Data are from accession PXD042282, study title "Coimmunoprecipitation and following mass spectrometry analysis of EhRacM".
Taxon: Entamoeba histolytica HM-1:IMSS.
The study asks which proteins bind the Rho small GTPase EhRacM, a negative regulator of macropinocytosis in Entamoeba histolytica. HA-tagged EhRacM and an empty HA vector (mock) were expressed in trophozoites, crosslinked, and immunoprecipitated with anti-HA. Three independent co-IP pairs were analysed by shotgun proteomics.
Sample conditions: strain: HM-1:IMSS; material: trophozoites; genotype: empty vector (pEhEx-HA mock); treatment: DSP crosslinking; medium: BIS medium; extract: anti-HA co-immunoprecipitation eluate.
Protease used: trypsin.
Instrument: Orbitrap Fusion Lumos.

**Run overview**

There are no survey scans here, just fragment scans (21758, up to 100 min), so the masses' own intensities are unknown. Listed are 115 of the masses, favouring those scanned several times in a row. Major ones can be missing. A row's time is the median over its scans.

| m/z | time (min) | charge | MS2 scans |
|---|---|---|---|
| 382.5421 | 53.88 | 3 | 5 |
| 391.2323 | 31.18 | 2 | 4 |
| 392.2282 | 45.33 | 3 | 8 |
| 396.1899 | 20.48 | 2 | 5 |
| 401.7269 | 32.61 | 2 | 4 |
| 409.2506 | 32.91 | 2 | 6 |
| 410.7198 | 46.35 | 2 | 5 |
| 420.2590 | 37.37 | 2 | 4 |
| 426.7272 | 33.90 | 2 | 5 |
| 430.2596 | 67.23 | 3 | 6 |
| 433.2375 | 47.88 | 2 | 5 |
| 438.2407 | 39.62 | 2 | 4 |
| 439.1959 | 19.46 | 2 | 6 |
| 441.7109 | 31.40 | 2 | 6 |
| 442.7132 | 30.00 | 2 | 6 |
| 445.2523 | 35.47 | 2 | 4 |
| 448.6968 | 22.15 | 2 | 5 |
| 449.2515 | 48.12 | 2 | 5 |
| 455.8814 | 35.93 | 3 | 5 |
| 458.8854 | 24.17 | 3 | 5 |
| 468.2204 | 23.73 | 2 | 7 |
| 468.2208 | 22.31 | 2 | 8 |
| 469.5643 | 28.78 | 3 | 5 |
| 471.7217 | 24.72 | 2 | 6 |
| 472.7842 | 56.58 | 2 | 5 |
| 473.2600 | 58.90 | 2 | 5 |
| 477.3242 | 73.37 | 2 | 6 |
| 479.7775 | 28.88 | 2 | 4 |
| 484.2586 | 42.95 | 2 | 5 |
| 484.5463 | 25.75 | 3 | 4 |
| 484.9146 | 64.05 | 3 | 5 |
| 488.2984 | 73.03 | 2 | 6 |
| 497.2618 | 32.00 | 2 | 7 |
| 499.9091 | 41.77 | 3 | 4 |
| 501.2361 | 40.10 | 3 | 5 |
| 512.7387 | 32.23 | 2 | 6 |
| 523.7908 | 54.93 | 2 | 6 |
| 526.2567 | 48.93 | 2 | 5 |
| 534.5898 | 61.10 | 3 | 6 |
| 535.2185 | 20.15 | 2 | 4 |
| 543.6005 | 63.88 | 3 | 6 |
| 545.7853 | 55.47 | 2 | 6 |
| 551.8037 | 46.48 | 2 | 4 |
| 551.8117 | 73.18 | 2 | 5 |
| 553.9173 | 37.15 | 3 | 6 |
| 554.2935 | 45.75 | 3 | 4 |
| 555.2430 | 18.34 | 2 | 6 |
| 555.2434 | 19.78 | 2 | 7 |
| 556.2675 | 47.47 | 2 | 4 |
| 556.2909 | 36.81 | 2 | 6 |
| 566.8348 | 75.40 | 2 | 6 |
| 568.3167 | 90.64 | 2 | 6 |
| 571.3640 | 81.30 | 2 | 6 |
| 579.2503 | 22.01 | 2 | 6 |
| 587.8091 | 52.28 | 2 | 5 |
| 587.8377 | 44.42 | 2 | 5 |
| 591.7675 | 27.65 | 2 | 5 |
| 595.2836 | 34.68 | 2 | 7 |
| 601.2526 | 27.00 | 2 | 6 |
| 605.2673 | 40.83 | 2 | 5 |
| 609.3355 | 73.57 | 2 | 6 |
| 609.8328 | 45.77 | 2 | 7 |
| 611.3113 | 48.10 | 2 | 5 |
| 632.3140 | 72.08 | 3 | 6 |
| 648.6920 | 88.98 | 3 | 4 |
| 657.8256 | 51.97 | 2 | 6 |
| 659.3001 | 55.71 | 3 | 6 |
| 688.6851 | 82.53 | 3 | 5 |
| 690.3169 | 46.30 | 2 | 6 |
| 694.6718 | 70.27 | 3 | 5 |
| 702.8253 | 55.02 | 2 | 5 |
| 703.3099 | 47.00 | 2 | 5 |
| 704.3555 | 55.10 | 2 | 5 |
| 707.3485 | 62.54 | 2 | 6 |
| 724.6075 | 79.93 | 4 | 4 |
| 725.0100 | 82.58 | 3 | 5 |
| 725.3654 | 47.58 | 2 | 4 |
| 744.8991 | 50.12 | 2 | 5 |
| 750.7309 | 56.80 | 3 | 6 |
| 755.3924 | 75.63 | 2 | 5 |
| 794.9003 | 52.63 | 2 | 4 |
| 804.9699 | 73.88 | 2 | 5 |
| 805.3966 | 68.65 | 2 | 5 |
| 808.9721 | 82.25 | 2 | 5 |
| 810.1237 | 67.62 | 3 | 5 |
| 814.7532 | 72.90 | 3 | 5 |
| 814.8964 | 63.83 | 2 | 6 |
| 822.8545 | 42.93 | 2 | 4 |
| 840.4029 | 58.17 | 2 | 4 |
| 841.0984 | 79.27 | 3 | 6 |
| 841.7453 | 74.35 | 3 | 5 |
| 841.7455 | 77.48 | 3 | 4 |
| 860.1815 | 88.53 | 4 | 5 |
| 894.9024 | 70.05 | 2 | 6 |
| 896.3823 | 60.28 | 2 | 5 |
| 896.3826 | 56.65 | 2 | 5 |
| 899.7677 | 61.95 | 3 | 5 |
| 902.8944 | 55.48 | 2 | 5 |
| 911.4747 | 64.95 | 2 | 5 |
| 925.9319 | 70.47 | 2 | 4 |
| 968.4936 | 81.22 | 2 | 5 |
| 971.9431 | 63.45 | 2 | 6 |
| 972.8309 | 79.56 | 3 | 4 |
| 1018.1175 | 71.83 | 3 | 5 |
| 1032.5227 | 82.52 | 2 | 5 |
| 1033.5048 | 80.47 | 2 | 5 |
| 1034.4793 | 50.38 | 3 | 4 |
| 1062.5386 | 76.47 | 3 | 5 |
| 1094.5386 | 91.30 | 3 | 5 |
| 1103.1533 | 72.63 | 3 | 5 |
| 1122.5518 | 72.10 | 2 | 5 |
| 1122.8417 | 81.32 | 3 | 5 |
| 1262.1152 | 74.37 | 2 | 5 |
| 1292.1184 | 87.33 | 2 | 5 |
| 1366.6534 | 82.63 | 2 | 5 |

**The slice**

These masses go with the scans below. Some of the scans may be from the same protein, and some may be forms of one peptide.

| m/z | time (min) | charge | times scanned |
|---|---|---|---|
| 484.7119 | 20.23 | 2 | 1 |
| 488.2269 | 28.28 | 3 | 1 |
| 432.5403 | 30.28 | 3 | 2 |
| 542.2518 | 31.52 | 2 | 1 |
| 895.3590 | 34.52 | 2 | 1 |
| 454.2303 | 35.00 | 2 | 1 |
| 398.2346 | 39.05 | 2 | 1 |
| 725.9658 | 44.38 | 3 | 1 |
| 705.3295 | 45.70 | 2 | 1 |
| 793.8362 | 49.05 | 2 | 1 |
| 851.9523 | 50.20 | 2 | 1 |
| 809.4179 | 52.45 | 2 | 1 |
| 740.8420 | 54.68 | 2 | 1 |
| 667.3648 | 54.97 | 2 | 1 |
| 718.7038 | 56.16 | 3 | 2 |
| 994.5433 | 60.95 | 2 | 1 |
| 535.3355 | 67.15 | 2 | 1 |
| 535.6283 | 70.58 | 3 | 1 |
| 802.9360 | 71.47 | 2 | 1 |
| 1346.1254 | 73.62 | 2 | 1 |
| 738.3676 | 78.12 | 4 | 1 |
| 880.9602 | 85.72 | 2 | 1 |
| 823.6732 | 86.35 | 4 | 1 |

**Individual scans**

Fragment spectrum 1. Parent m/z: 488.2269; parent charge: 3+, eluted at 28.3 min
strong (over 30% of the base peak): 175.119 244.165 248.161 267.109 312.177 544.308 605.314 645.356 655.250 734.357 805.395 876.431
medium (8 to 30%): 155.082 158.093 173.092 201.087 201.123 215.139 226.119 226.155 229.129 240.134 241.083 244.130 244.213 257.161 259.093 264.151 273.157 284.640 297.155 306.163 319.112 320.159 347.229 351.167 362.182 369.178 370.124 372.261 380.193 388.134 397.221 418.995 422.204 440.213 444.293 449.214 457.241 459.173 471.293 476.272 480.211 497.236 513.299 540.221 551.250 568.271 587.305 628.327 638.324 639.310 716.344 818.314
Peaks accounted for: 244.165 y(2) +PK | 372.261 y(3) +K | 544.308 y(5) +GD | 645.356 y(6) +T | 267.109 b(2) +HE | 380.193 b(3) +I | 540.221 b(4) +C(+57.02) | 655.250 b(5) +D | 818.314 b(6) +Y | 226.155 y(2)-H2O | 628.327 y(6)-NH3 | 362.182 b(3)-H2O
Rank 1: HEIC(+57.02)DYTGDKPK
Match confidence: very strong
Likely co-fragmented peptide: QKEAQAAEEEVTK [z=3] - 248.161 y(2) | 257.161 b(2) | 347.229 y(3) | 457.241 b(4) | 476.272 y(4) | 605.314 y(5) | 734.357 y(6) | 805.395 y(7) | 876.431 y(8)

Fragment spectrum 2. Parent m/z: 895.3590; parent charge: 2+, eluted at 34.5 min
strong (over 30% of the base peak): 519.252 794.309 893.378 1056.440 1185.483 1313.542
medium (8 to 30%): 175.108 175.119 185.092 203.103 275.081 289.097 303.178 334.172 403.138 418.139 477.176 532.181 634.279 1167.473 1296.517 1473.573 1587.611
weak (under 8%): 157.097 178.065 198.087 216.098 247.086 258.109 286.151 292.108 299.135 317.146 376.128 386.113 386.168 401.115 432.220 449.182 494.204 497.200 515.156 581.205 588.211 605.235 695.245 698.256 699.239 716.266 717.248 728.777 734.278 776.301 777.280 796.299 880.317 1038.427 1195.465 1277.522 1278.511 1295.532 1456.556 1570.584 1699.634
Peaks accounted for: 175.119 y(1) +R | 303.178 y(2) +Q | 432.220 y(3) +E | 519.252 y(4) +S | 634.279 y(5) +D | 794.309 y(6) +C(+57.02) | 893.378 y(7) +V | 1056.440 y(8) +Y | 1185.483 y(9) +E | 1313.542 y(10) +Q | 1473.573 y(11) +C(+57.02) | 1587.611 y(12) +N | 203.103 b(2) +TT | 317.146 b(3) +N | 477.176 b(4) +C(+57.02) | 605.235 b(5) +Q | 734.278 b(6) +E | 286.151 y(2)-NH3 | 776.301 y(6)-H2O | 777.280 y(6)-NH3 | 1038.427 y(8)-H2O | 1167.473 y(9)-H2O | 1295.532 y(10)-H2O | 1296.517 y(10)-NH3 | 1456.556 y(11)-NH3 | 728.777 y(11)-NH3++ | 1570.584 y(12)-NH3 | 185.092 b(2)-H2O | 299.135 b(3)-H2O | 588.211 b(5)-NH3 | 716.266 b(6)-H2O | 717.248 b(6)-NH3 | 880.317 b(7)-NH3 | 175.108 a(2) | 449.182 a(4) | 198.087 TN-H2O internal | 216.098 TN internal | 247.086 NC(+57.02)-CO internal | 258.109 QE internal | 275.081 NC(+57.02) internal | 289.097 C(+57.02)Q internal | 376.128 TNC(+57.02) internal | 403.138 NC(+57.02)Q internal | 418.139 C(+57.02)QE internal | 532.181 NC(+57.02)QE internal | 581.205 C(+57.02)QEY internal
Rank 1: TTNC(+57.02)QEYVC(+57.02)DSEQR
Match confidence: very strong

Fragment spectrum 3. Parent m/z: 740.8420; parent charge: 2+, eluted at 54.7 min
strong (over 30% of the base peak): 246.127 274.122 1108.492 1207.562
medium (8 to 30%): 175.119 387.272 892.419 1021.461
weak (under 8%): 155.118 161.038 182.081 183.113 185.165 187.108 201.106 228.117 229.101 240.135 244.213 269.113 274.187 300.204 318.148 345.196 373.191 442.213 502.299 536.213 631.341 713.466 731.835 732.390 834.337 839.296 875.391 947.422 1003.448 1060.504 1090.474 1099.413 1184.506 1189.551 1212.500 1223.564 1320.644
Peaks accounted for: 175.119 y(1) +R | 274.187 y(2) +V | 387.272 y(3) +L | 502.299 y(4) +D | 631.341 y(5) +E | 732.390 y(6) +T | 892.419 y(7) +C(+57.02) | 1021.461 y(8) +E | 1108.492 y(9) +S | 1207.562 y(10) +V | 1320.644 y(11) +I | 274.122 b(2) +C(+57.02)I | 373.191 b(3) +V | 875.391 y(7)-NH3 | 1003.448 y(8)-H2O | 1090.474 y(9)-H2O | 1189.551 y(10)-H2O | 442.213 b(4)-H2O | 246.127 a(2) | 345.196 a(3) | 731.835 precursor-H2O++ | 187.108 VS internal
Rank 1: C(+57.02)IVSEC(+57.02)TEDLVR
Match confidence: very strong

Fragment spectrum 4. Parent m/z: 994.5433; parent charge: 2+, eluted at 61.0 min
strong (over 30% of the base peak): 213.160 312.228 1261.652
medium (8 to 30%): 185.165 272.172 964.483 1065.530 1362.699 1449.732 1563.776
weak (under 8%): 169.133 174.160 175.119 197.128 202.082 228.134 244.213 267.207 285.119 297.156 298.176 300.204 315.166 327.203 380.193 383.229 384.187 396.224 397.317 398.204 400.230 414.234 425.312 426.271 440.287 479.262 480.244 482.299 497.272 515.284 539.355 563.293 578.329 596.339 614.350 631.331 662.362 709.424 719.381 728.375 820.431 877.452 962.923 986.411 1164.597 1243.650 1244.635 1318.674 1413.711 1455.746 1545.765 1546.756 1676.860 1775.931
Peaks accounted for: 175.119 y(1) +R | 272.172 y(2) +P | 400.230 y(3) +Q | 563.293 y(4) +Y | 662.362 y(5) +V | 719.381 y(6) +G | 820.431 y(7) +T | 877.452 y(8) +G | 964.483 y(9) +S | 1065.530 y(10) +T | 1164.597 y(11) +V | 1261.652 y(12) +P | 631.331 y(12)++ | 1362.699 y(13) +T | 1449.732 y(14) +S | 1563.776 y(15) +N | 1676.860 y(16) +I | 1775.931 y(17) +V | 213.160 b(2) +VI | 312.228 b(3) +V | 425.312 b(4) +I | 539.355 b(5) +N | 1243.650 y(12)-H2O | 1244.635 y(12)-NH3 | 1545.765 y(15)-H2O | 1546.756 y(15)-NH3 | 709.424 b(7)-H2O | 185.165 a(2) | 397.317 a(4) | 169.133 PV-CO internal | 197.128 PV internal | 202.082 NS internal | 228.134 IN internal | 297.156 INS-H2O internal | 298.176 TPV internal | 315.166 INS internal | 327.203 VIN internal | 414.234 VINS internal | 440.287 IVIN internal
Rank 1: VIVINSTPVTSGTGVYQPR
Match confidence: very strong

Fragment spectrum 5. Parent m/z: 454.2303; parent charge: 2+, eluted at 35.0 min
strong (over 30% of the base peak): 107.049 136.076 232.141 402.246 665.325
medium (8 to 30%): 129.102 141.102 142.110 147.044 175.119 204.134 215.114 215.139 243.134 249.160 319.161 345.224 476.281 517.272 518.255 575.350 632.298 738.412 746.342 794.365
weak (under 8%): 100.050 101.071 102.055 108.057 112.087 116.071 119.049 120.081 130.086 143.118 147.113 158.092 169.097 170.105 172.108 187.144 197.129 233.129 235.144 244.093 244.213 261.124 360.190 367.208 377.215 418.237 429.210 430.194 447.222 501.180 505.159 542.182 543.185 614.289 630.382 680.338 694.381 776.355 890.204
Peaks accounted for: 147.113 y(1) +K | 204.134 y(2) +G | 319.161 y(3) +D | 447.222 y(4) +Q | 518.255 y(5) +A | 665.325 y(6) +F | 794.365 y(7) +E | 243.134 b(2) +IE | 129.102 y(1)-H2O | 130.086 y(1)-NH3 | 429.210 y(4)-H2O | 430.194 y(4)-NH3 | 776.355 y(7)-H2O | 215.139 a(2) | 101.071 imm. Q | 102.055 imm. E | 120.081 imm. F
Rank 1: IEFAQDGK
Match confidence: very strong

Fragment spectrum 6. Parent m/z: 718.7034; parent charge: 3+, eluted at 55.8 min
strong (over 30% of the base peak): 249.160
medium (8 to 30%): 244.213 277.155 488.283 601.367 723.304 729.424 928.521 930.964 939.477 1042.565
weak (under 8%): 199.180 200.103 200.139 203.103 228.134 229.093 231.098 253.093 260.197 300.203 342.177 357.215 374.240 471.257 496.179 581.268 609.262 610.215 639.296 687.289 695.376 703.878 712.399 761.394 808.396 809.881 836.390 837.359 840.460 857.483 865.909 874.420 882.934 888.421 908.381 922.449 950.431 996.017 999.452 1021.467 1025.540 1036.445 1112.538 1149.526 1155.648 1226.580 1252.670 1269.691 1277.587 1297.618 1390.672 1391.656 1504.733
Peaks accounted for: 260.197 y(2) +IK | 374.240 y(3) +N | 488.283 y(4) +N | 601.367 y(5) +L | 729.424 y(6) +Q | 857.483 y(7) +Q | 928.521 y(8) +A | 1042.565 y(9) +N | 1155.648 y(10) +L | 1269.691 y(11) +N | 703.878 y(12)++ +H | 761.394 y(13)++ +D | 882.934 y(15)++ +NE | 939.477 y(16)++ +I | 996.017 y(17)++ +I | 277.155 b(2) +YI | 999.452 b(8) | 1112.538 b(9) +L | 1226.580 b(10) +N | 1297.618 b(11) +A | 357.215 y(3)-NH3 | 471.257 y(4)-NH3 | 712.399 y(6)-NH3 | 840.460 y(7)-NH3 | 1025.540 y(9)-NH3 | 1252.670 y(11)-NH3 | 874.420 y(15)-NH3++ | 930.964 y(16)-NH3++ | 249.160 a(2) | 200.103 AQ internal | 200.139 IN-CO internal | 228.134 IN internal | 229.093 NN internal | 253.093 DH internal | 342.177 NLN internal | 496.179 NEDH internal
Rank 1: YIINEDHNLNAQQLNNIK
Match confidence: very strong

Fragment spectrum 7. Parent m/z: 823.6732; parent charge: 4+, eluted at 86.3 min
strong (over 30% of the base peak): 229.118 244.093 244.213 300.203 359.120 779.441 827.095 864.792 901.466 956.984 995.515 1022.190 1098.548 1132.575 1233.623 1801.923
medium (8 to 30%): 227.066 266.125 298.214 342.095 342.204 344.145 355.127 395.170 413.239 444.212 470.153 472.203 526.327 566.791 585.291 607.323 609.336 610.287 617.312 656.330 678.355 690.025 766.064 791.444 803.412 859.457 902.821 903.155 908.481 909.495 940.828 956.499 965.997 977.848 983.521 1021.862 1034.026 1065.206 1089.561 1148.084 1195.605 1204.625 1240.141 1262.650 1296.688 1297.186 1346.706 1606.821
Peaks accounted for: 609.336 y(5) | 779.441 y(7) +GI | 908.481 y(8) +E | 995.515 y(9) +S | 1132.575 y(10) +H | 566.791 y(10)++ | 1233.623 y(11) +T | 617.312 y(11)++ | 1346.706 y(12) +I | 803.412 y(14)++ +C(+57.02)V | 1801.923 y(16) +PV | 901.466 y(16)++ | 1034.026 y(18)++ +HQ | 1098.548 y(19)++ +E | 1148.084 y(20)++ +V | 1204.625 y(21)++ +L | 1240.141 y(22)++ +A | 827.095 y(22)+++ | 1296.688 y(23)++ +L | 864.792 y(23)+++ | 940.828 y(25)+++ +DI | 983.521 y(26)+++ +Q | 1021.862 y(27)+++ +D | 229.118 b(2) +VE | 344.145 b(3) +D | 472.203 b(4) +Q | 956.499 y(17)-H2O++ | 956.984 y(17)-NH3++ | 444.212 a(4) | 244.093 DQ internal | 266.125 HQ internal | 298.214 ILA internal | 342.204 DIL internal | 359.120 DQD internal | 395.170 EHQ internal | 413.239 DILA internal | 1022.190 y(27)+++ isotope | 1297.186 y(23)++ isotope
Rank 1: VEDQDILALVEHQPVC(+57.02)VITHSEGIFSSLR
Match confidence: very strong

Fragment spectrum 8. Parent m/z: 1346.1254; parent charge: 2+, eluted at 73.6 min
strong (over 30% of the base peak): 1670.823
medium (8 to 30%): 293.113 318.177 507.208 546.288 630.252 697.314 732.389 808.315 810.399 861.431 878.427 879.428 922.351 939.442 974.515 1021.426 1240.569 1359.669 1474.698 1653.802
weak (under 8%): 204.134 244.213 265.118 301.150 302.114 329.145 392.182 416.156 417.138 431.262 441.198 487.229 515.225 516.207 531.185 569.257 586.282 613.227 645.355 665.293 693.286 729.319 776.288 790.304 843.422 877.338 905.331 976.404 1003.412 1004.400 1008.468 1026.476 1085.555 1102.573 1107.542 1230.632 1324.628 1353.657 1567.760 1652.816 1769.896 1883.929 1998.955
Peaks accounted for: 204.134 y(2) +GK | 318.177 y(3) +N | 431.262 y(4) +I | 546.288 y(5) +D | 645.355 y(6) +V | 732.389 y(7) +S | 861.431 y(8) +E | 974.515 y(9) +I | 1102.573 y(10) +Q | 1230.632 y(11) +Q | 1359.669 y(12) +E | 1474.698 y(13) +D | 1670.823 y(15) +PV | 1769.896 y(16) +V | 1883.929 y(17) +N | 1998.955 y(18) +D | 293.113 b(2) +YE | 392.182 b(3) +V | 507.208 b(4) +D | 693.286 b(5) +W | 808.315 b(6) +D | 922.351 b(7) +N | 1021.426 b(8) +V | 301.150 y(3)-NH3 | 843.422 y(8)-H2O | 1085.555 y(10)-NH3 | 1652.816 y(15)-H2O | 1653.802 y(15)-NH3 | 790.304 b(6)-H2O | 905.331 b(7)-NH3 | 1003.412 b(8)-H2O | 1004.400 b(8)-NH3 | 265.118 a(2) | 665.293 a(5) | 302.114 DW internal | 329.145 DNV internal | 416.156 WDN internal | 417.138 DWD internal | 441.198 PVDE internal | 515.225 WDNV internal | 516.207 VDWD internal | 531.185 DWDN internal | 569.257 PVDEQ internal | 697.314 PVDEQQ internal
Rank 1: YEVDWDNVPVDEQQIESVDINGK
Match confidence: very strong

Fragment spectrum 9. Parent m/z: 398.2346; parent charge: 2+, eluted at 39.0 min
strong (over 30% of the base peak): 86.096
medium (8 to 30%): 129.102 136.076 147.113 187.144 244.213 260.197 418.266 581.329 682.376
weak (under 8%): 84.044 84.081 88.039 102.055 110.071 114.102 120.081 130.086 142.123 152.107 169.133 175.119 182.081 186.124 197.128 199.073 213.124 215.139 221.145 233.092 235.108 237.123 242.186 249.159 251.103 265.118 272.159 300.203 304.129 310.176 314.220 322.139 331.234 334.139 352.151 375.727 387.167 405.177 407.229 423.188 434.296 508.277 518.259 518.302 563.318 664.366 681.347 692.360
Peaks accounted for: 147.113 y(1) +K | 260.197 y(2) +L | 331.234 y(3) +A | 418.266 y(4) +S | 581.329 y(5) +Y | 682.376 y(6) +T | 215.139 b(2) +IT | 129.102 y(1)-H2O | 130.086 y(1)-NH3 | 242.186 y(2)-H2O | 563.318 y(5)-H2O | 664.366 y(6)-H2O | 197.128 b(2)-H2O | 518.259 b(5)-H2O | 187.144 a(2) | 233.092 YS-H2O internal | 237.123 TY-CO internal | 251.103 YS internal | 265.118 TY internal | 272.159 SAL internal | 304.129 YSA-H2O internal | 322.139 YSA internal | 334.139 TYS-H2O internal | 352.151 TYS internal | 423.188 TYSA internal | 84.081 imm. K-NH3 | 86.096 imm. L/I | 136.076 imm. Y
Rank 1: ITYSALK
Match confidence: very strong

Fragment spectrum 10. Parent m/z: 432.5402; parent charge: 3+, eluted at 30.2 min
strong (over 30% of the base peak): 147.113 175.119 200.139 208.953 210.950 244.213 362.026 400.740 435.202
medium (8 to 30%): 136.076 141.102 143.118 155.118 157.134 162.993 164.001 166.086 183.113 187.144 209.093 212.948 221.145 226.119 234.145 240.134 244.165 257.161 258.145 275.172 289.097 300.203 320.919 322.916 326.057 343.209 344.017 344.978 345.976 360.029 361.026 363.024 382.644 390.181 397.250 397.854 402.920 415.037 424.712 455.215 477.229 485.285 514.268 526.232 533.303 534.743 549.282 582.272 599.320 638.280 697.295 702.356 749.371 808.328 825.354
Peaks accounted for: 147.113 y(1) +K | 275.172 y(2) +Q | 435.202 y(3) +C(+57.02) | 582.272 y(4) +F | 697.295 y(5) +D | 825.354 y(6) +Q | 477.229 y(7)++ +K | 534.743 y(8)++ +D | 599.320 b(5) | 257.161 y(2)-H2O | 258.145 y(2)-NH3 | 808.328 y(6)-NH3 | 526.232 y(8)-NH3++ | 200.139 a(2)
Rank 1: NLDKQDFC(+57.02)QK
Match confidence: very strong

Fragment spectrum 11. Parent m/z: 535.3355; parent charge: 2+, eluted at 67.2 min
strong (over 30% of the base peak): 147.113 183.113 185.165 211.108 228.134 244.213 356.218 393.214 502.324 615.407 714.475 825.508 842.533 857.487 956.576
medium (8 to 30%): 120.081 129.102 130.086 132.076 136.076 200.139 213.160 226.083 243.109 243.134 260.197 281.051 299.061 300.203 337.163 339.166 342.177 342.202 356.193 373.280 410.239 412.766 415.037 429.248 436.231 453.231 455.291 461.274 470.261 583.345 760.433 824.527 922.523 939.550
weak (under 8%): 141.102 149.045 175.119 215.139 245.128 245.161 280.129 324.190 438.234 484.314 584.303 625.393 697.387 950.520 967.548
Peaks accounted for: 147.113 y(1) +K | 260.197 y(2) +I | 373.280 y(3) +L | 502.324 y(4) +E | 615.407 y(5) +L | 714.475 y(6) +V | 842.533 y(7) +Q | 956.576 y(8) +N | 228.134 b(2) +LN | 356.193 b(3) +Q | 697.387 b(6) +VLE | 129.102 y(1)-H2O | 130.086 y(1)-NH3 | 484.314 y(4)-H2O | 824.527 y(7)-H2O | 825.508 y(7)-NH3 | 412.766 y(7)-H2O++ | 939.550 y(8)-NH3 | 211.108 b(2)-NH3 | 339.166 b(3)-NH3 | 438.234 b(4)-NH3 | 200.139 a(2) | 185.165 VL-CO internal | 213.160 VL internal | 215.139 LE-CO internal | 243.109 NQ internal | 243.134 LE internal | 324.190 VLE-H2O internal | 342.177 NQV internal | 342.202 VLE internal | 356.218 LEL internal | 470.261 QVLE internal
Rank 1: LNQVLELIK
Match confidence: very strong

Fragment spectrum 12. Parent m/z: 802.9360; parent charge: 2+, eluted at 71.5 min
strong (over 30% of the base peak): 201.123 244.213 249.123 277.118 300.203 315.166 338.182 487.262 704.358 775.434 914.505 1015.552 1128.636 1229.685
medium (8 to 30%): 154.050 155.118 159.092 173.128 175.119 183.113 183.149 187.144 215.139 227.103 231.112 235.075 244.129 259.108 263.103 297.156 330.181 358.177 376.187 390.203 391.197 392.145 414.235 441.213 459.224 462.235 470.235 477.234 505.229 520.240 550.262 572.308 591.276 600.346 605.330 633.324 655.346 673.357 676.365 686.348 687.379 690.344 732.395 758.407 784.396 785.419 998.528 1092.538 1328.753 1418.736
Peaks accounted for: 175.119 y(1) +R | 487.262 y(4) +PNT | 600.346 y(5) +I | 687.379 y(6) +S | 914.505 y(8) +LN | 1015.552 y(9) +T | 1128.636 y(10) +L | 1229.685 y(11) +T | 1328.753 y(12) +V | 277.118 b(2) +EF | 376.187 b(3) +V | 477.234 b(4) +T | 470.235 y(4)-NH3 | 784.396 y(7)-NH3 | 998.528 y(9)-NH3 | 259.108 b(2)-H2O | 358.177 b(3)-H2O | 459.224 b(4)-H2O | 572.308 b(5)-H2O | 673.357 b(6)-H2O | 249.123 a(2) | 173.128 VT-CO internal | 183.113 VT-H2O internal | 187.144 TL-CO internal | 201.123 VT internal | 215.139 TL internal | 297.156 LNS-H2O internal | 315.166 LNS internal
Rank 1: EFVTLTLNSIPNTR
Match confidence: very strong

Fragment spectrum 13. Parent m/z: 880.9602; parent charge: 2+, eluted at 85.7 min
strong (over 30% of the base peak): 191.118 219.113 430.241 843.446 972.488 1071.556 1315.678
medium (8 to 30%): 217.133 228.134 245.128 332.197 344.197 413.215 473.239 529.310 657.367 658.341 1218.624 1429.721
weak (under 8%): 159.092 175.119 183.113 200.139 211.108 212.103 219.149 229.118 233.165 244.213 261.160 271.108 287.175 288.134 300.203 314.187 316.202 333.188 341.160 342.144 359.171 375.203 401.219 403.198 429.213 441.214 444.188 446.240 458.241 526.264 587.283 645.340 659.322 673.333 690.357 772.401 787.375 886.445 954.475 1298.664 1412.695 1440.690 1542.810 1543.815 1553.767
Peaks accounted for: 175.119 y(1) +R | 333.188 y(3) +GT | 430.241 y(4) +P | 529.310 y(5) +V | 657.367 y(6) +Q | 843.446 y(7) +W | 972.488 y(8) +E | 1071.556 y(9) +V | 1218.624 y(10) +F | 1315.678 y(11) +P | 658.341 y(11)++ | 1429.721 y(12) +N | 1542.810 y(13) +I | 219.113 b(2) +AF | 332.197 b(3) +I | 446.240 b(4) +N | 690.357 b(6) +PF | 413.215 y(4)-NH3 | 954.475 y(8)-H2O | 1412.695 y(12)-NH3 | 314.187 b(3)-H2O | 429.213 b(4)-NH3 | 526.264 b(5)-NH3 | 673.333 b(6)-NH3 | 772.401 b(7)-NH3 | 191.118 a(2) | 200.139 IN-CO internal | 211.108 VE-H2O internal | 212.103 NP internal | 217.133 PF-CO internal | 228.134 IN internal | 229.118 VE internal | 233.165 FI-CO internal | 245.128 PF internal | 261.160 FI internal | 344.197 PFV internal | 359.171 NPF internal | 375.203 FIN internal | 444.188 EWQ internal | 458.241 NPFV internal | 473.239 PFVE internal | 659.322 PFVEW internal | 787.375 PFVEWQ internal | 159.092 imm. W | 1543.815 y(13) isotope
Rank 1: AFINPFVEWQVPGTR
Match confidence: very strong

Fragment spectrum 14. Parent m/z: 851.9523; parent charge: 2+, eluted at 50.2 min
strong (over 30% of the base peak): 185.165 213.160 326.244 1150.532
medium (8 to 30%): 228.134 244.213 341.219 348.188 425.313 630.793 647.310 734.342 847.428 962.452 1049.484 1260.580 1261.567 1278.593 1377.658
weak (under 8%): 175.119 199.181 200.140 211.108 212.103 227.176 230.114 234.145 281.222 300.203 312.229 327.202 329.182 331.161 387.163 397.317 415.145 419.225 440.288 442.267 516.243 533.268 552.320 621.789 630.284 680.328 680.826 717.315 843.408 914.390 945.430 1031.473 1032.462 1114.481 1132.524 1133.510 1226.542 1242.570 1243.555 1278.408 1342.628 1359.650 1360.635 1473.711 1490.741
Peaks accounted for: 234.145 y(2) +SK | 348.188 y(3) +N | 419.225 y(4) +A | 533.268 y(5) +N | 647.310 y(6) +N | 734.342 y(7) +S | 847.428 y(8) +L | 962.452 y(9) +D | 1049.484 y(10) +S | 1150.532 y(11) +T | 1278.593 y(12) +Q | 1377.658 y(13) +V | 1490.741 y(14) +I | 213.160 b(2) +VI | 326.244 b(3) +I | 425.313 b(4) +V | 331.161 y(3)-NH3 | 516.243 y(5)-NH3 | 630.284 y(6)-NH3 | 717.315 y(7)-NH3 | 945.430 y(9)-NH3 | 1031.473 y(10)-H2O | 1032.462 y(10)-NH3 | 1132.524 y(11)-H2O | 1133.510 y(11)-NH3 | 1260.580 y(12)-H2O | 1261.567 y(12)-NH3 | 630.793 y(12)-H2O++ | 1359.650 y(13)-H2O | 1360.635 y(13)-NH3 | 680.328 y(13)-H2O++ | 680.826 y(13)-NH3++ | 1473.711 y(14)-NH3 | 185.165 a(2) | 397.317 a(4) | 199.181 II-CO internal | 200.140 VQ-CO internal | 212.103 QT-H2O internal | 227.176 II internal | 228.134 VQ internal | 230.114 QT internal | 329.182 VQT internal | 341.219 IVQ internal | 387.163 SNNA internal | 442.267 IVQT internal
Rank 1: VIIVQTSDLSNNANSK
Match confidence: very strong

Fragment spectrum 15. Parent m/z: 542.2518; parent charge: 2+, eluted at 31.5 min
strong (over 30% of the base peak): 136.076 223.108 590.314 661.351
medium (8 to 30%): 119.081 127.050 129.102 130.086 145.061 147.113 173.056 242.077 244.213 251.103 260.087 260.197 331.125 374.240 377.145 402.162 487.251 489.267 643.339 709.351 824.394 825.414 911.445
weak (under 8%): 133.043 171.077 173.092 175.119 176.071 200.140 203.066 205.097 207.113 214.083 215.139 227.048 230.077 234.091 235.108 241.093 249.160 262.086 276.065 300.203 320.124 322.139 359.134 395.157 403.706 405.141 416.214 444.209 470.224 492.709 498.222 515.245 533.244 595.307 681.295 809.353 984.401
Peaks accounted for: 147.113 y(1) +K | 260.197 y(2) +I | 374.240 y(3) +N | 489.267 y(4) +D | 590.314 y(5) +T | 661.351 y(6) +A | 911.445 y(8) +SY | 173.056 b(2) +GD | 260.087 b(3) +S | 129.102 y(1)-H2O | 130.086 y(1)-NH3 | 643.339 y(6)-H2O | 403.706 y(7)-H2O++ | 242.077 b(3)-H2O | 405.141 b(4)-H2O | 145.061 a(2) | 533.244 precursor-H2O++ | 173.092 AT internal | 203.066 DS internal | 207.113 YA-CO internal | 223.108 SY-CO internal | 230.077 DN internal | 235.108 YA internal | 251.103 SY internal | 322.139 SYA internal | 331.125 TDN internal | 402.162 ATDN internal | 444.209 TDNI internal | 136.076 imm. Y
Rank 1: GDSYATDNIK
Match confidence: very strong

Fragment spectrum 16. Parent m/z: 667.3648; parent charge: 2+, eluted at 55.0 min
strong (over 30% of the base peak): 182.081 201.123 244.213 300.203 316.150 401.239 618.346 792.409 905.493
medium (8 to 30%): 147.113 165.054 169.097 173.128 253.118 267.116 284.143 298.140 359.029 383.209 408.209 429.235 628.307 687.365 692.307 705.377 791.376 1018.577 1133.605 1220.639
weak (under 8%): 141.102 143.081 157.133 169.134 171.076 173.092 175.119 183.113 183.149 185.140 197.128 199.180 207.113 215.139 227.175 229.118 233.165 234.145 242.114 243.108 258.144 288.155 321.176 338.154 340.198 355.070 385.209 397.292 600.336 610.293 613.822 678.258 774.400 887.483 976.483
Peaks accounted for: 147.113 y(1) +K | 234.145 y(2) +S | 321.176 y(3) +S | 408.209 y(4) +S | 618.346 y(6) +PI | 705.377 y(7) +S | 792.409 y(8) +S | 905.493 y(9) +I | 1018.577 y(10) +I | 1133.605 y(11) +D | 1220.639 y(12) +S | 201.123 b(2) +IS | 316.150 b(3) +D | 429.235 b(4) +I | 600.336 y(6)-H2O | 687.365 y(7)-H2O | 774.400 y(8)-H2O | 887.483 y(9)-H2O | 183.113 b(2)-H2O | 298.140 b(3)-H2O | 173.128 a(2) | 288.155 a(3) | 401.239 a(4) | 199.180 II-CO internal | 227.175 II internal | 229.118 DI internal | 385.209 ISSP internal
Rank 1: ISDIISSPISSSK
Match confidence: very strong

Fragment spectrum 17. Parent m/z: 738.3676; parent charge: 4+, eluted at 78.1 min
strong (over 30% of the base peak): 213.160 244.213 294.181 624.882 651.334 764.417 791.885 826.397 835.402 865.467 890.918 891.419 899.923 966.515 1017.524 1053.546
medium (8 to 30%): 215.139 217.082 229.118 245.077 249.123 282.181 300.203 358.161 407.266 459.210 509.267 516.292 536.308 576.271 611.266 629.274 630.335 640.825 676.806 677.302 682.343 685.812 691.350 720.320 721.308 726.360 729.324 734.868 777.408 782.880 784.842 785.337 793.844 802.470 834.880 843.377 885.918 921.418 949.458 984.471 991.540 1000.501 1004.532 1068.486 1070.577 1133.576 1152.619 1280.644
Peaks accounted for: 294.181 y(2) +FK | 407.266 y(3) +L | 536.308 y(4) +E | 651.334 y(5) +D | 764.417 y(6) +I | 865.467 y(7) +T | 966.515 y(8) +T | 1053.546 y(9) +S | 1152.619 y(10) +V | 213.160 b(2) +LV | 1004.532 b(9) | 1133.576 b(10) +E | 1280.644 b(11) +F | 640.825 b(11)++ | 691.350 b(12)++ +T | 734.868 b(13)++ +S | 791.885 b(14)++ +N | 835.402 b(15)++ +S | 899.923 b(16)++ +E | 949.458 b(17)++ +V | 282.181 b(3)-H2O | 682.343 b(12)-H2O++ | 782.880 b(14)-H2O++ | 826.397 b(15)-H2O++ | 890.918 b(16)-H2O++ | 891.419 b(16)-NH3++ | 215.139 TI internal | 217.082 SE internal | 229.118 EV internal | 245.077 DE internal | 249.123 FT internal | 358.161 IDE internal | 459.210 TIDE internal
Rank 1: LVSLGPHYHEFTSNSEVSTTIDELFK
Match confidence: very strong

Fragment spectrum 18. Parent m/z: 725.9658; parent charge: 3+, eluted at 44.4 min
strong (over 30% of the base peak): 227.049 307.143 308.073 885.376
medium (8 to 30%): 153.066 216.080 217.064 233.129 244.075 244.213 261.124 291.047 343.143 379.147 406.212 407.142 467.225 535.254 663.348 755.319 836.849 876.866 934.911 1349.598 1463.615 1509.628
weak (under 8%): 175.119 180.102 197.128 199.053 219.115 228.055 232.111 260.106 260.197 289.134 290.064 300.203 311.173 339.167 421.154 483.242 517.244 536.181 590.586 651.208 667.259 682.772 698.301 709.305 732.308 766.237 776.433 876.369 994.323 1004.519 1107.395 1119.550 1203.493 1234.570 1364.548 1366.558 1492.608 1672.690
Peaks accounted for: 307.143 y(2) +C(+57.02)K | 406.212 y(3) +V | 535.254 y(4) +E | 663.348 y(5) +K | 776.433 y(6) +L | 1004.519 y(8) +NN | 1119.550 y(9) +D | 1234.570 y(10) +D | 1349.598 y(11) +D | 1509.628 y(12) +C(+57.02) | 755.319 y(12)++ | 1672.690 y(13) +Y | 836.849 y(13)++ | 885.376 y(14)++ +P | 590.586 y(14)+++ | 934.911 y(15)++ +V | 308.073 b(2) +C(+57.02)M(+15.99) | 407.142 b(3) +V | 667.259 b(5) +PY | 289.134 y(2)-H2O | 517.244 y(4)-H2O | 1492.608 y(12)-NH3 | 876.369 y(14)-H2O++ | 876.866 y(14)-NH3++ | 244.075 b(2)-CH4SO | 290.064 b(2)-H2O | 343.143 b(3)-CH4SO | 379.147 a(3) | 197.128 VP internal | 232.111 VC(+57.02)-CO internal | 233.129 PY-CO internal | 260.106 VC(+57.02) internal | 261.124 PY internal | 421.154 PYC(+57.02) internal | 536.181 PYC(+57.02)D internal | 651.208 PYC(+57.02)DD internal | 766.237 PYC(+57.02)DDD internal
Rank 1: C(+57.02)M(+15.99)VPYC(+57.02)DDDNNLKEVC(+57.02)K
Match confidence: very strong

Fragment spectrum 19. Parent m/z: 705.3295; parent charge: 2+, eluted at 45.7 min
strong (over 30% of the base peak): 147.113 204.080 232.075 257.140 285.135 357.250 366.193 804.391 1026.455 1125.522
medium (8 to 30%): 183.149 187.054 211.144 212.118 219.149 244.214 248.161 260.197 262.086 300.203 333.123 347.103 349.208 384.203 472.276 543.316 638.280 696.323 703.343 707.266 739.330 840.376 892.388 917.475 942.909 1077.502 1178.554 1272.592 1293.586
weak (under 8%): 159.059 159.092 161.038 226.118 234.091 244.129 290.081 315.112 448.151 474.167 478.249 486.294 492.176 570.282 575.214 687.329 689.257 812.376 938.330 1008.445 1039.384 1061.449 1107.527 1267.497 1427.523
Peaks accounted for: 147.113 y(1) +K | 248.161 y(2) +T | 349.208 y(3) +T | 478.249 y(4) +E | 638.280 y(5) +C(+57.02) | 739.330 y(6) +T | 840.376 y(7) +T | 1026.455 y(8) +W | 1125.522 y(9) +V | 1272.592 y(10) +F | 285.135 b(2) +HF | 384.203 b(3) +V | 570.282 b(4) +W | 1061.449 b(8) | 1008.445 y(8)-H2O | 366.193 b(3)-H2O | 257.140 a(2) | 696.323 precursor-H2O++ | 234.091 TC(+57.02)-CO internal | 262.086 TC(+57.02) internal | 290.081 C(+57.02)E internal | 492.176 TTC(+57.02)E internal | 159.092 imm. W
Rank 1: HFVWTTC(+57.02)ETTK
Match confidence: very strong
Likely co-fragmented peptide: C(+57.02)ATC(+57.02)SDKDTC(+57.02)LTC(+57.02)ADPLK [z=3] - 232.075 b(2) | 260.197 y(2) | 333.123 b(3) | 357.250 y(3) | 472.276 y(4) | 543.316 y(5) | 703.343 y(6) | 804.391 y(7) | 917.475 y(8) | 938.330 b(8) | 1039.384 b(9) | 1077.502 y(9) | 1178.554 y(10) | 1293.586 y(11)

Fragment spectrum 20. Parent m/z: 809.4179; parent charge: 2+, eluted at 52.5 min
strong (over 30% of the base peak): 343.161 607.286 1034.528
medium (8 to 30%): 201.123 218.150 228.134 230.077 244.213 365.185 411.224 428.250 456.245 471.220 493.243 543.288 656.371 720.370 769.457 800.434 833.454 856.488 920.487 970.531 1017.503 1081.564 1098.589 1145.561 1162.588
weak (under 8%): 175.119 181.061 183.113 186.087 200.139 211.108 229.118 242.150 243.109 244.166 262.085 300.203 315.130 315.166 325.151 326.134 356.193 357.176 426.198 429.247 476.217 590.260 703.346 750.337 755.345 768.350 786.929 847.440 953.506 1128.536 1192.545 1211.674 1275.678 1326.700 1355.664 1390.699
Peaks accounted for: 218.150 y(2) +AK | 365.185 y(3) +M(+15.99) | 493.243 y(4) +Q | 607.286 y(5) +N | 720.370 y(6) +I | 833.454 y(7) +L | 920.487 y(8) +S | 1034.528 y(9) +N | 1162.588 y(10) +Q | 1275.678 y(11) +L | 1390.699 y(12) +D | 228.134 b(2) +IN | 343.161 b(3) +D | 456.245 b(4) +L | 201.123 y(2)-NH3 | 429.247 y(4)-CH4SO | 476.217 y(4)-NH3 | 543.288 y(5)-CH4SO | 590.260 y(5)-NH3 | 656.371 y(6)-CH4SO | 703.346 y(6)-NH3 | 769.457 y(7)-CH4SO | 856.488 y(8)-CH4SO | 970.531 y(9)-CH4SO | 1017.503 y(9)-NH3 | 1098.589 y(10)-CH4SO | 1145.561 y(10)-NH3 | 1211.674 y(11)-CH4SO | 1326.700 y(12)-CH4SO | 211.108 b(2)-NH3 | 325.151 b(3)-H2O | 326.134 b(3)-NH3 | 768.350 b(7)-NH3 | 200.139 a(2) | 315.166 a(3) | 428.250 a(4) | 229.118 DL internal | 230.077 ND internal | 242.150 LQ internal | 243.109 QN internal | 356.193 LQN internal | 357.176 DLQ internal | 471.220 NDLQ internal
Rank 1: INDLQNSLINQM(+15.99)AK
Match confidence: very strong

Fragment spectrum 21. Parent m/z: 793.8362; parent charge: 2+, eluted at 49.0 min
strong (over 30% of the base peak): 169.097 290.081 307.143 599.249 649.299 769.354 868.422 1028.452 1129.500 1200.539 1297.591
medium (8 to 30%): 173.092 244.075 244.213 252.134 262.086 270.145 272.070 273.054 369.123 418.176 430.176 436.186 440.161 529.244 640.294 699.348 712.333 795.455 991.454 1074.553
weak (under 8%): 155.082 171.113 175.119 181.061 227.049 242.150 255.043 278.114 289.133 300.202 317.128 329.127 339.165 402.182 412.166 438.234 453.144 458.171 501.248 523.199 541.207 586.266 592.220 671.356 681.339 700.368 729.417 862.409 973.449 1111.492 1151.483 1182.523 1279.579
Peaks accounted for: 307.143 y(2) +C(+57.02)K | 436.186 y(3) +E | 599.249 y(4) +Y | 712.333 y(5) +L | 769.354 y(6) +G | 868.422 y(7) +V | 1028.452 y(8) +C(+57.02) | 1129.500 y(9) +T | 1200.539 y(10) +A | 1297.591 y(11) +P | 649.299 y(11)++ | 290.081 b(2) +EC(+57.02) | 458.171 b(4) +PA | 1151.483 b(10) | 289.133 y(2)-H2O | 418.176 y(3)-H2O | 1111.492 y(9)-H2O | 1182.523 y(10)-H2O | 1279.579 y(11)-H2O | 640.294 y(11)-H2O++ | 272.070 b(2)-H2O | 369.123 b(3)-H2O | 440.161 b(4)-H2O | 541.207 b(5)-H2O | 262.086 a(2) | 430.176 a(4) | 155.082 AT-H2O internal | 169.097 PA internal | 171.113 GL internal | 173.092 AT internal | 252.134 PAT-H2O internal | 270.145 PAT internal | 317.128 C(+57.02)VG internal | 329.127 C(+57.02)PA internal | 453.144 YEC(+57.02) internal | 529.244 PATC(+57.02)V internal | 586.266 PATC(+57.02)VG internal
Rank 1: EC(+57.02)PATC(+57.02)VGLYEC(+57.02)K
Match confidence: very strong

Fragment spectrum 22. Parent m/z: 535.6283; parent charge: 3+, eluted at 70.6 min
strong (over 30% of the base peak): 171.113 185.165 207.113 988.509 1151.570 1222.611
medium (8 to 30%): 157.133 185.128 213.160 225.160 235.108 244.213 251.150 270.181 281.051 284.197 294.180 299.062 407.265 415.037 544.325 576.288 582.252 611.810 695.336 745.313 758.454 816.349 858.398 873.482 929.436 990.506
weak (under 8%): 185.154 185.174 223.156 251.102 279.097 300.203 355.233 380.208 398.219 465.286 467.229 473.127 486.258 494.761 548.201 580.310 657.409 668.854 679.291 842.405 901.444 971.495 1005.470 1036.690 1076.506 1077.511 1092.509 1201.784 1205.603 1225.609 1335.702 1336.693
Peaks accounted for: 294.180 y(2) +FK | 407.265 y(3) +L | 544.325 y(4) +H | 657.409 y(5) +I | 758.454 y(6) +T | 873.482 y(7) +D | 988.509 y(8) +D | 494.761 y(8)++ | 1151.570 y(9) +Y | 576.288 y(9)++ | 1222.611 y(10) +A | 611.810 y(10)++ | 1335.702 y(11) +I | 171.113 b(2) +VA | 270.181 b(3) +V | 971.495 y(8)-NH3 | 157.133 IA-CO internal | 185.128 IA internal | 185.165 VI-CO internal | 207.113 AY-CO internal | 213.160 VI internal | 223.156 IH-CO internal | 235.108 AY internal | 251.102 YD-CO internal | 251.150 IH internal | 279.097 YD internal | 284.197 AVI internal | 355.233 AVIA internal | 398.219 HLF internal
Rank 1: VAVIAYDDTIHLFK
Match confidence: very strong

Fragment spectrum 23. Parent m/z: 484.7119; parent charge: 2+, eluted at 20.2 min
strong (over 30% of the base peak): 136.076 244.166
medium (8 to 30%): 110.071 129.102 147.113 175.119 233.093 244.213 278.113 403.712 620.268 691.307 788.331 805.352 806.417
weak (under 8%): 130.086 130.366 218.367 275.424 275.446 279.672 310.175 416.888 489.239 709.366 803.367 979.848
Peaks accounted for: 147.113 y(1) +K | 244.166 y(2) +P | 620.268 y(5) +SC(+57.02)E | 691.307 y(6) +A | 805.352 y(7) +N | 278.113 b(2) +YN | 129.102 y(1)-H2O | 130.086 y(1)-NH3 | 788.331 y(7)-NH3 | 136.076 imm. Y
Rank 1: YNASC(+57.02)EPK
Match confidence: very strong

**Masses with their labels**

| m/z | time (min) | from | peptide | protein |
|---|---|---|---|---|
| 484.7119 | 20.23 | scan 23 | YNASC(+57.02)EPK | hgl2 |
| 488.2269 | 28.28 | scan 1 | HEIC(+57.02)DYTGDKPK | hgl2 |
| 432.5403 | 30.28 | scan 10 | NLDKQDFC(+57.02)QK | hgl2 |
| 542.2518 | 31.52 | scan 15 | GDSYATDNIK | hgl2 |
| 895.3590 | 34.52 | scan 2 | TTNC(+57.02)QEYVC(+57.02)DSEQR | hgl2 |
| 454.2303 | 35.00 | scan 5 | IEFAQDGK | hgl2 |
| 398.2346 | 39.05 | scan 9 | ITYSALK | hgl2 |
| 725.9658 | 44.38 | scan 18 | C(+57.02)M(+15.99)VPYC(+57.02)DDDNNLKEVC(+57.02)K | hgl2 |
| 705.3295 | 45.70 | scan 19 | HFVWTTC(+57.02)ETTK | hgl2 |
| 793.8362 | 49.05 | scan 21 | EC(+57.02)PATC(+57.02)VGLYEC(+57.02)K | hgl2 |
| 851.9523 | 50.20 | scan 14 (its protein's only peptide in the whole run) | VIIVQTSDLSNNANSK | Uncharacterized protein (B1N494) (rests on one peptide) |
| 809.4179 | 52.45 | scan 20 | INDLQNSLINQM(+15.99)AK | SEC-24 protein, putative (A0A8U0WPP6) |
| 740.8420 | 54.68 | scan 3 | C(+57.02)IVSEC(+57.02)TEDLVR | hgl2 |
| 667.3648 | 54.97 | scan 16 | ISDIISSPISSSK | SEC-24 protein, putative (A0A8U0WPP6) |
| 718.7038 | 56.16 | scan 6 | YIINEDHNLNAQQLNNIK | hgl2 |
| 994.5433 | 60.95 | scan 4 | VIVINSTPVTSGTGVYQPR | SEC-24 protein, putative (A0A8U0WPP6) |
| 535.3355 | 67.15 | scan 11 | LNQVLELIK | SEC-24 protein, putative (A0A8U0WPP6) |
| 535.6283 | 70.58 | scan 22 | VAVIAYDDTIHLFK | SEC-24 protein, putative (A0A8U0WPP6) |
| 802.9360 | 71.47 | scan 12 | EFVTLTLNSIPNTR | SEC-24 protein, putative (A0A8U0WPP6) |
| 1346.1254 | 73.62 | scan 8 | YEVDWDNVPVDEQQIESVDINGK | hgl2 |
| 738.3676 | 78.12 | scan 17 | LVSLGPHYHEFTSNSEVSTTIDELFK | hgl2 |
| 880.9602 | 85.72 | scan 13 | AFINPFVEWQVPGTR | SEC-24 protein, putative (A0A8U0WPP6) |
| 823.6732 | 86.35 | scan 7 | VEDQDILALVEHQPVC(+57.02)VITHSEGIFSSLR | SEC-24 protein, putative (A0A8U0WPP6) |

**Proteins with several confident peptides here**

- Scans 1, 2, 3, 5, 6, 8, 9, 10, 15, 17, 18, 19, 21 and 23: 14 peptides of Galactose/N-acetyl-D-galactosamine lectin heavy subunit 2 (hgl2, P23502). These scans cover residues 63-73, 81-108, 117-139, 256-265, 347-379, 439-451, 461-468, 471-487, 529-542, 620-643 and 670-677 of its 1286 residues.
- Scans 4, 7, 11, 12, 13, 16, 20 and 22: 8 peptides of SEC-24 protein, putative (EHI_148630, A0A8U0WPP6). These scans cover residues 19-32, 73-87, 165-178, 210-218, 246-264, 368-380, 456-469 and 573-601 of its 647 residues.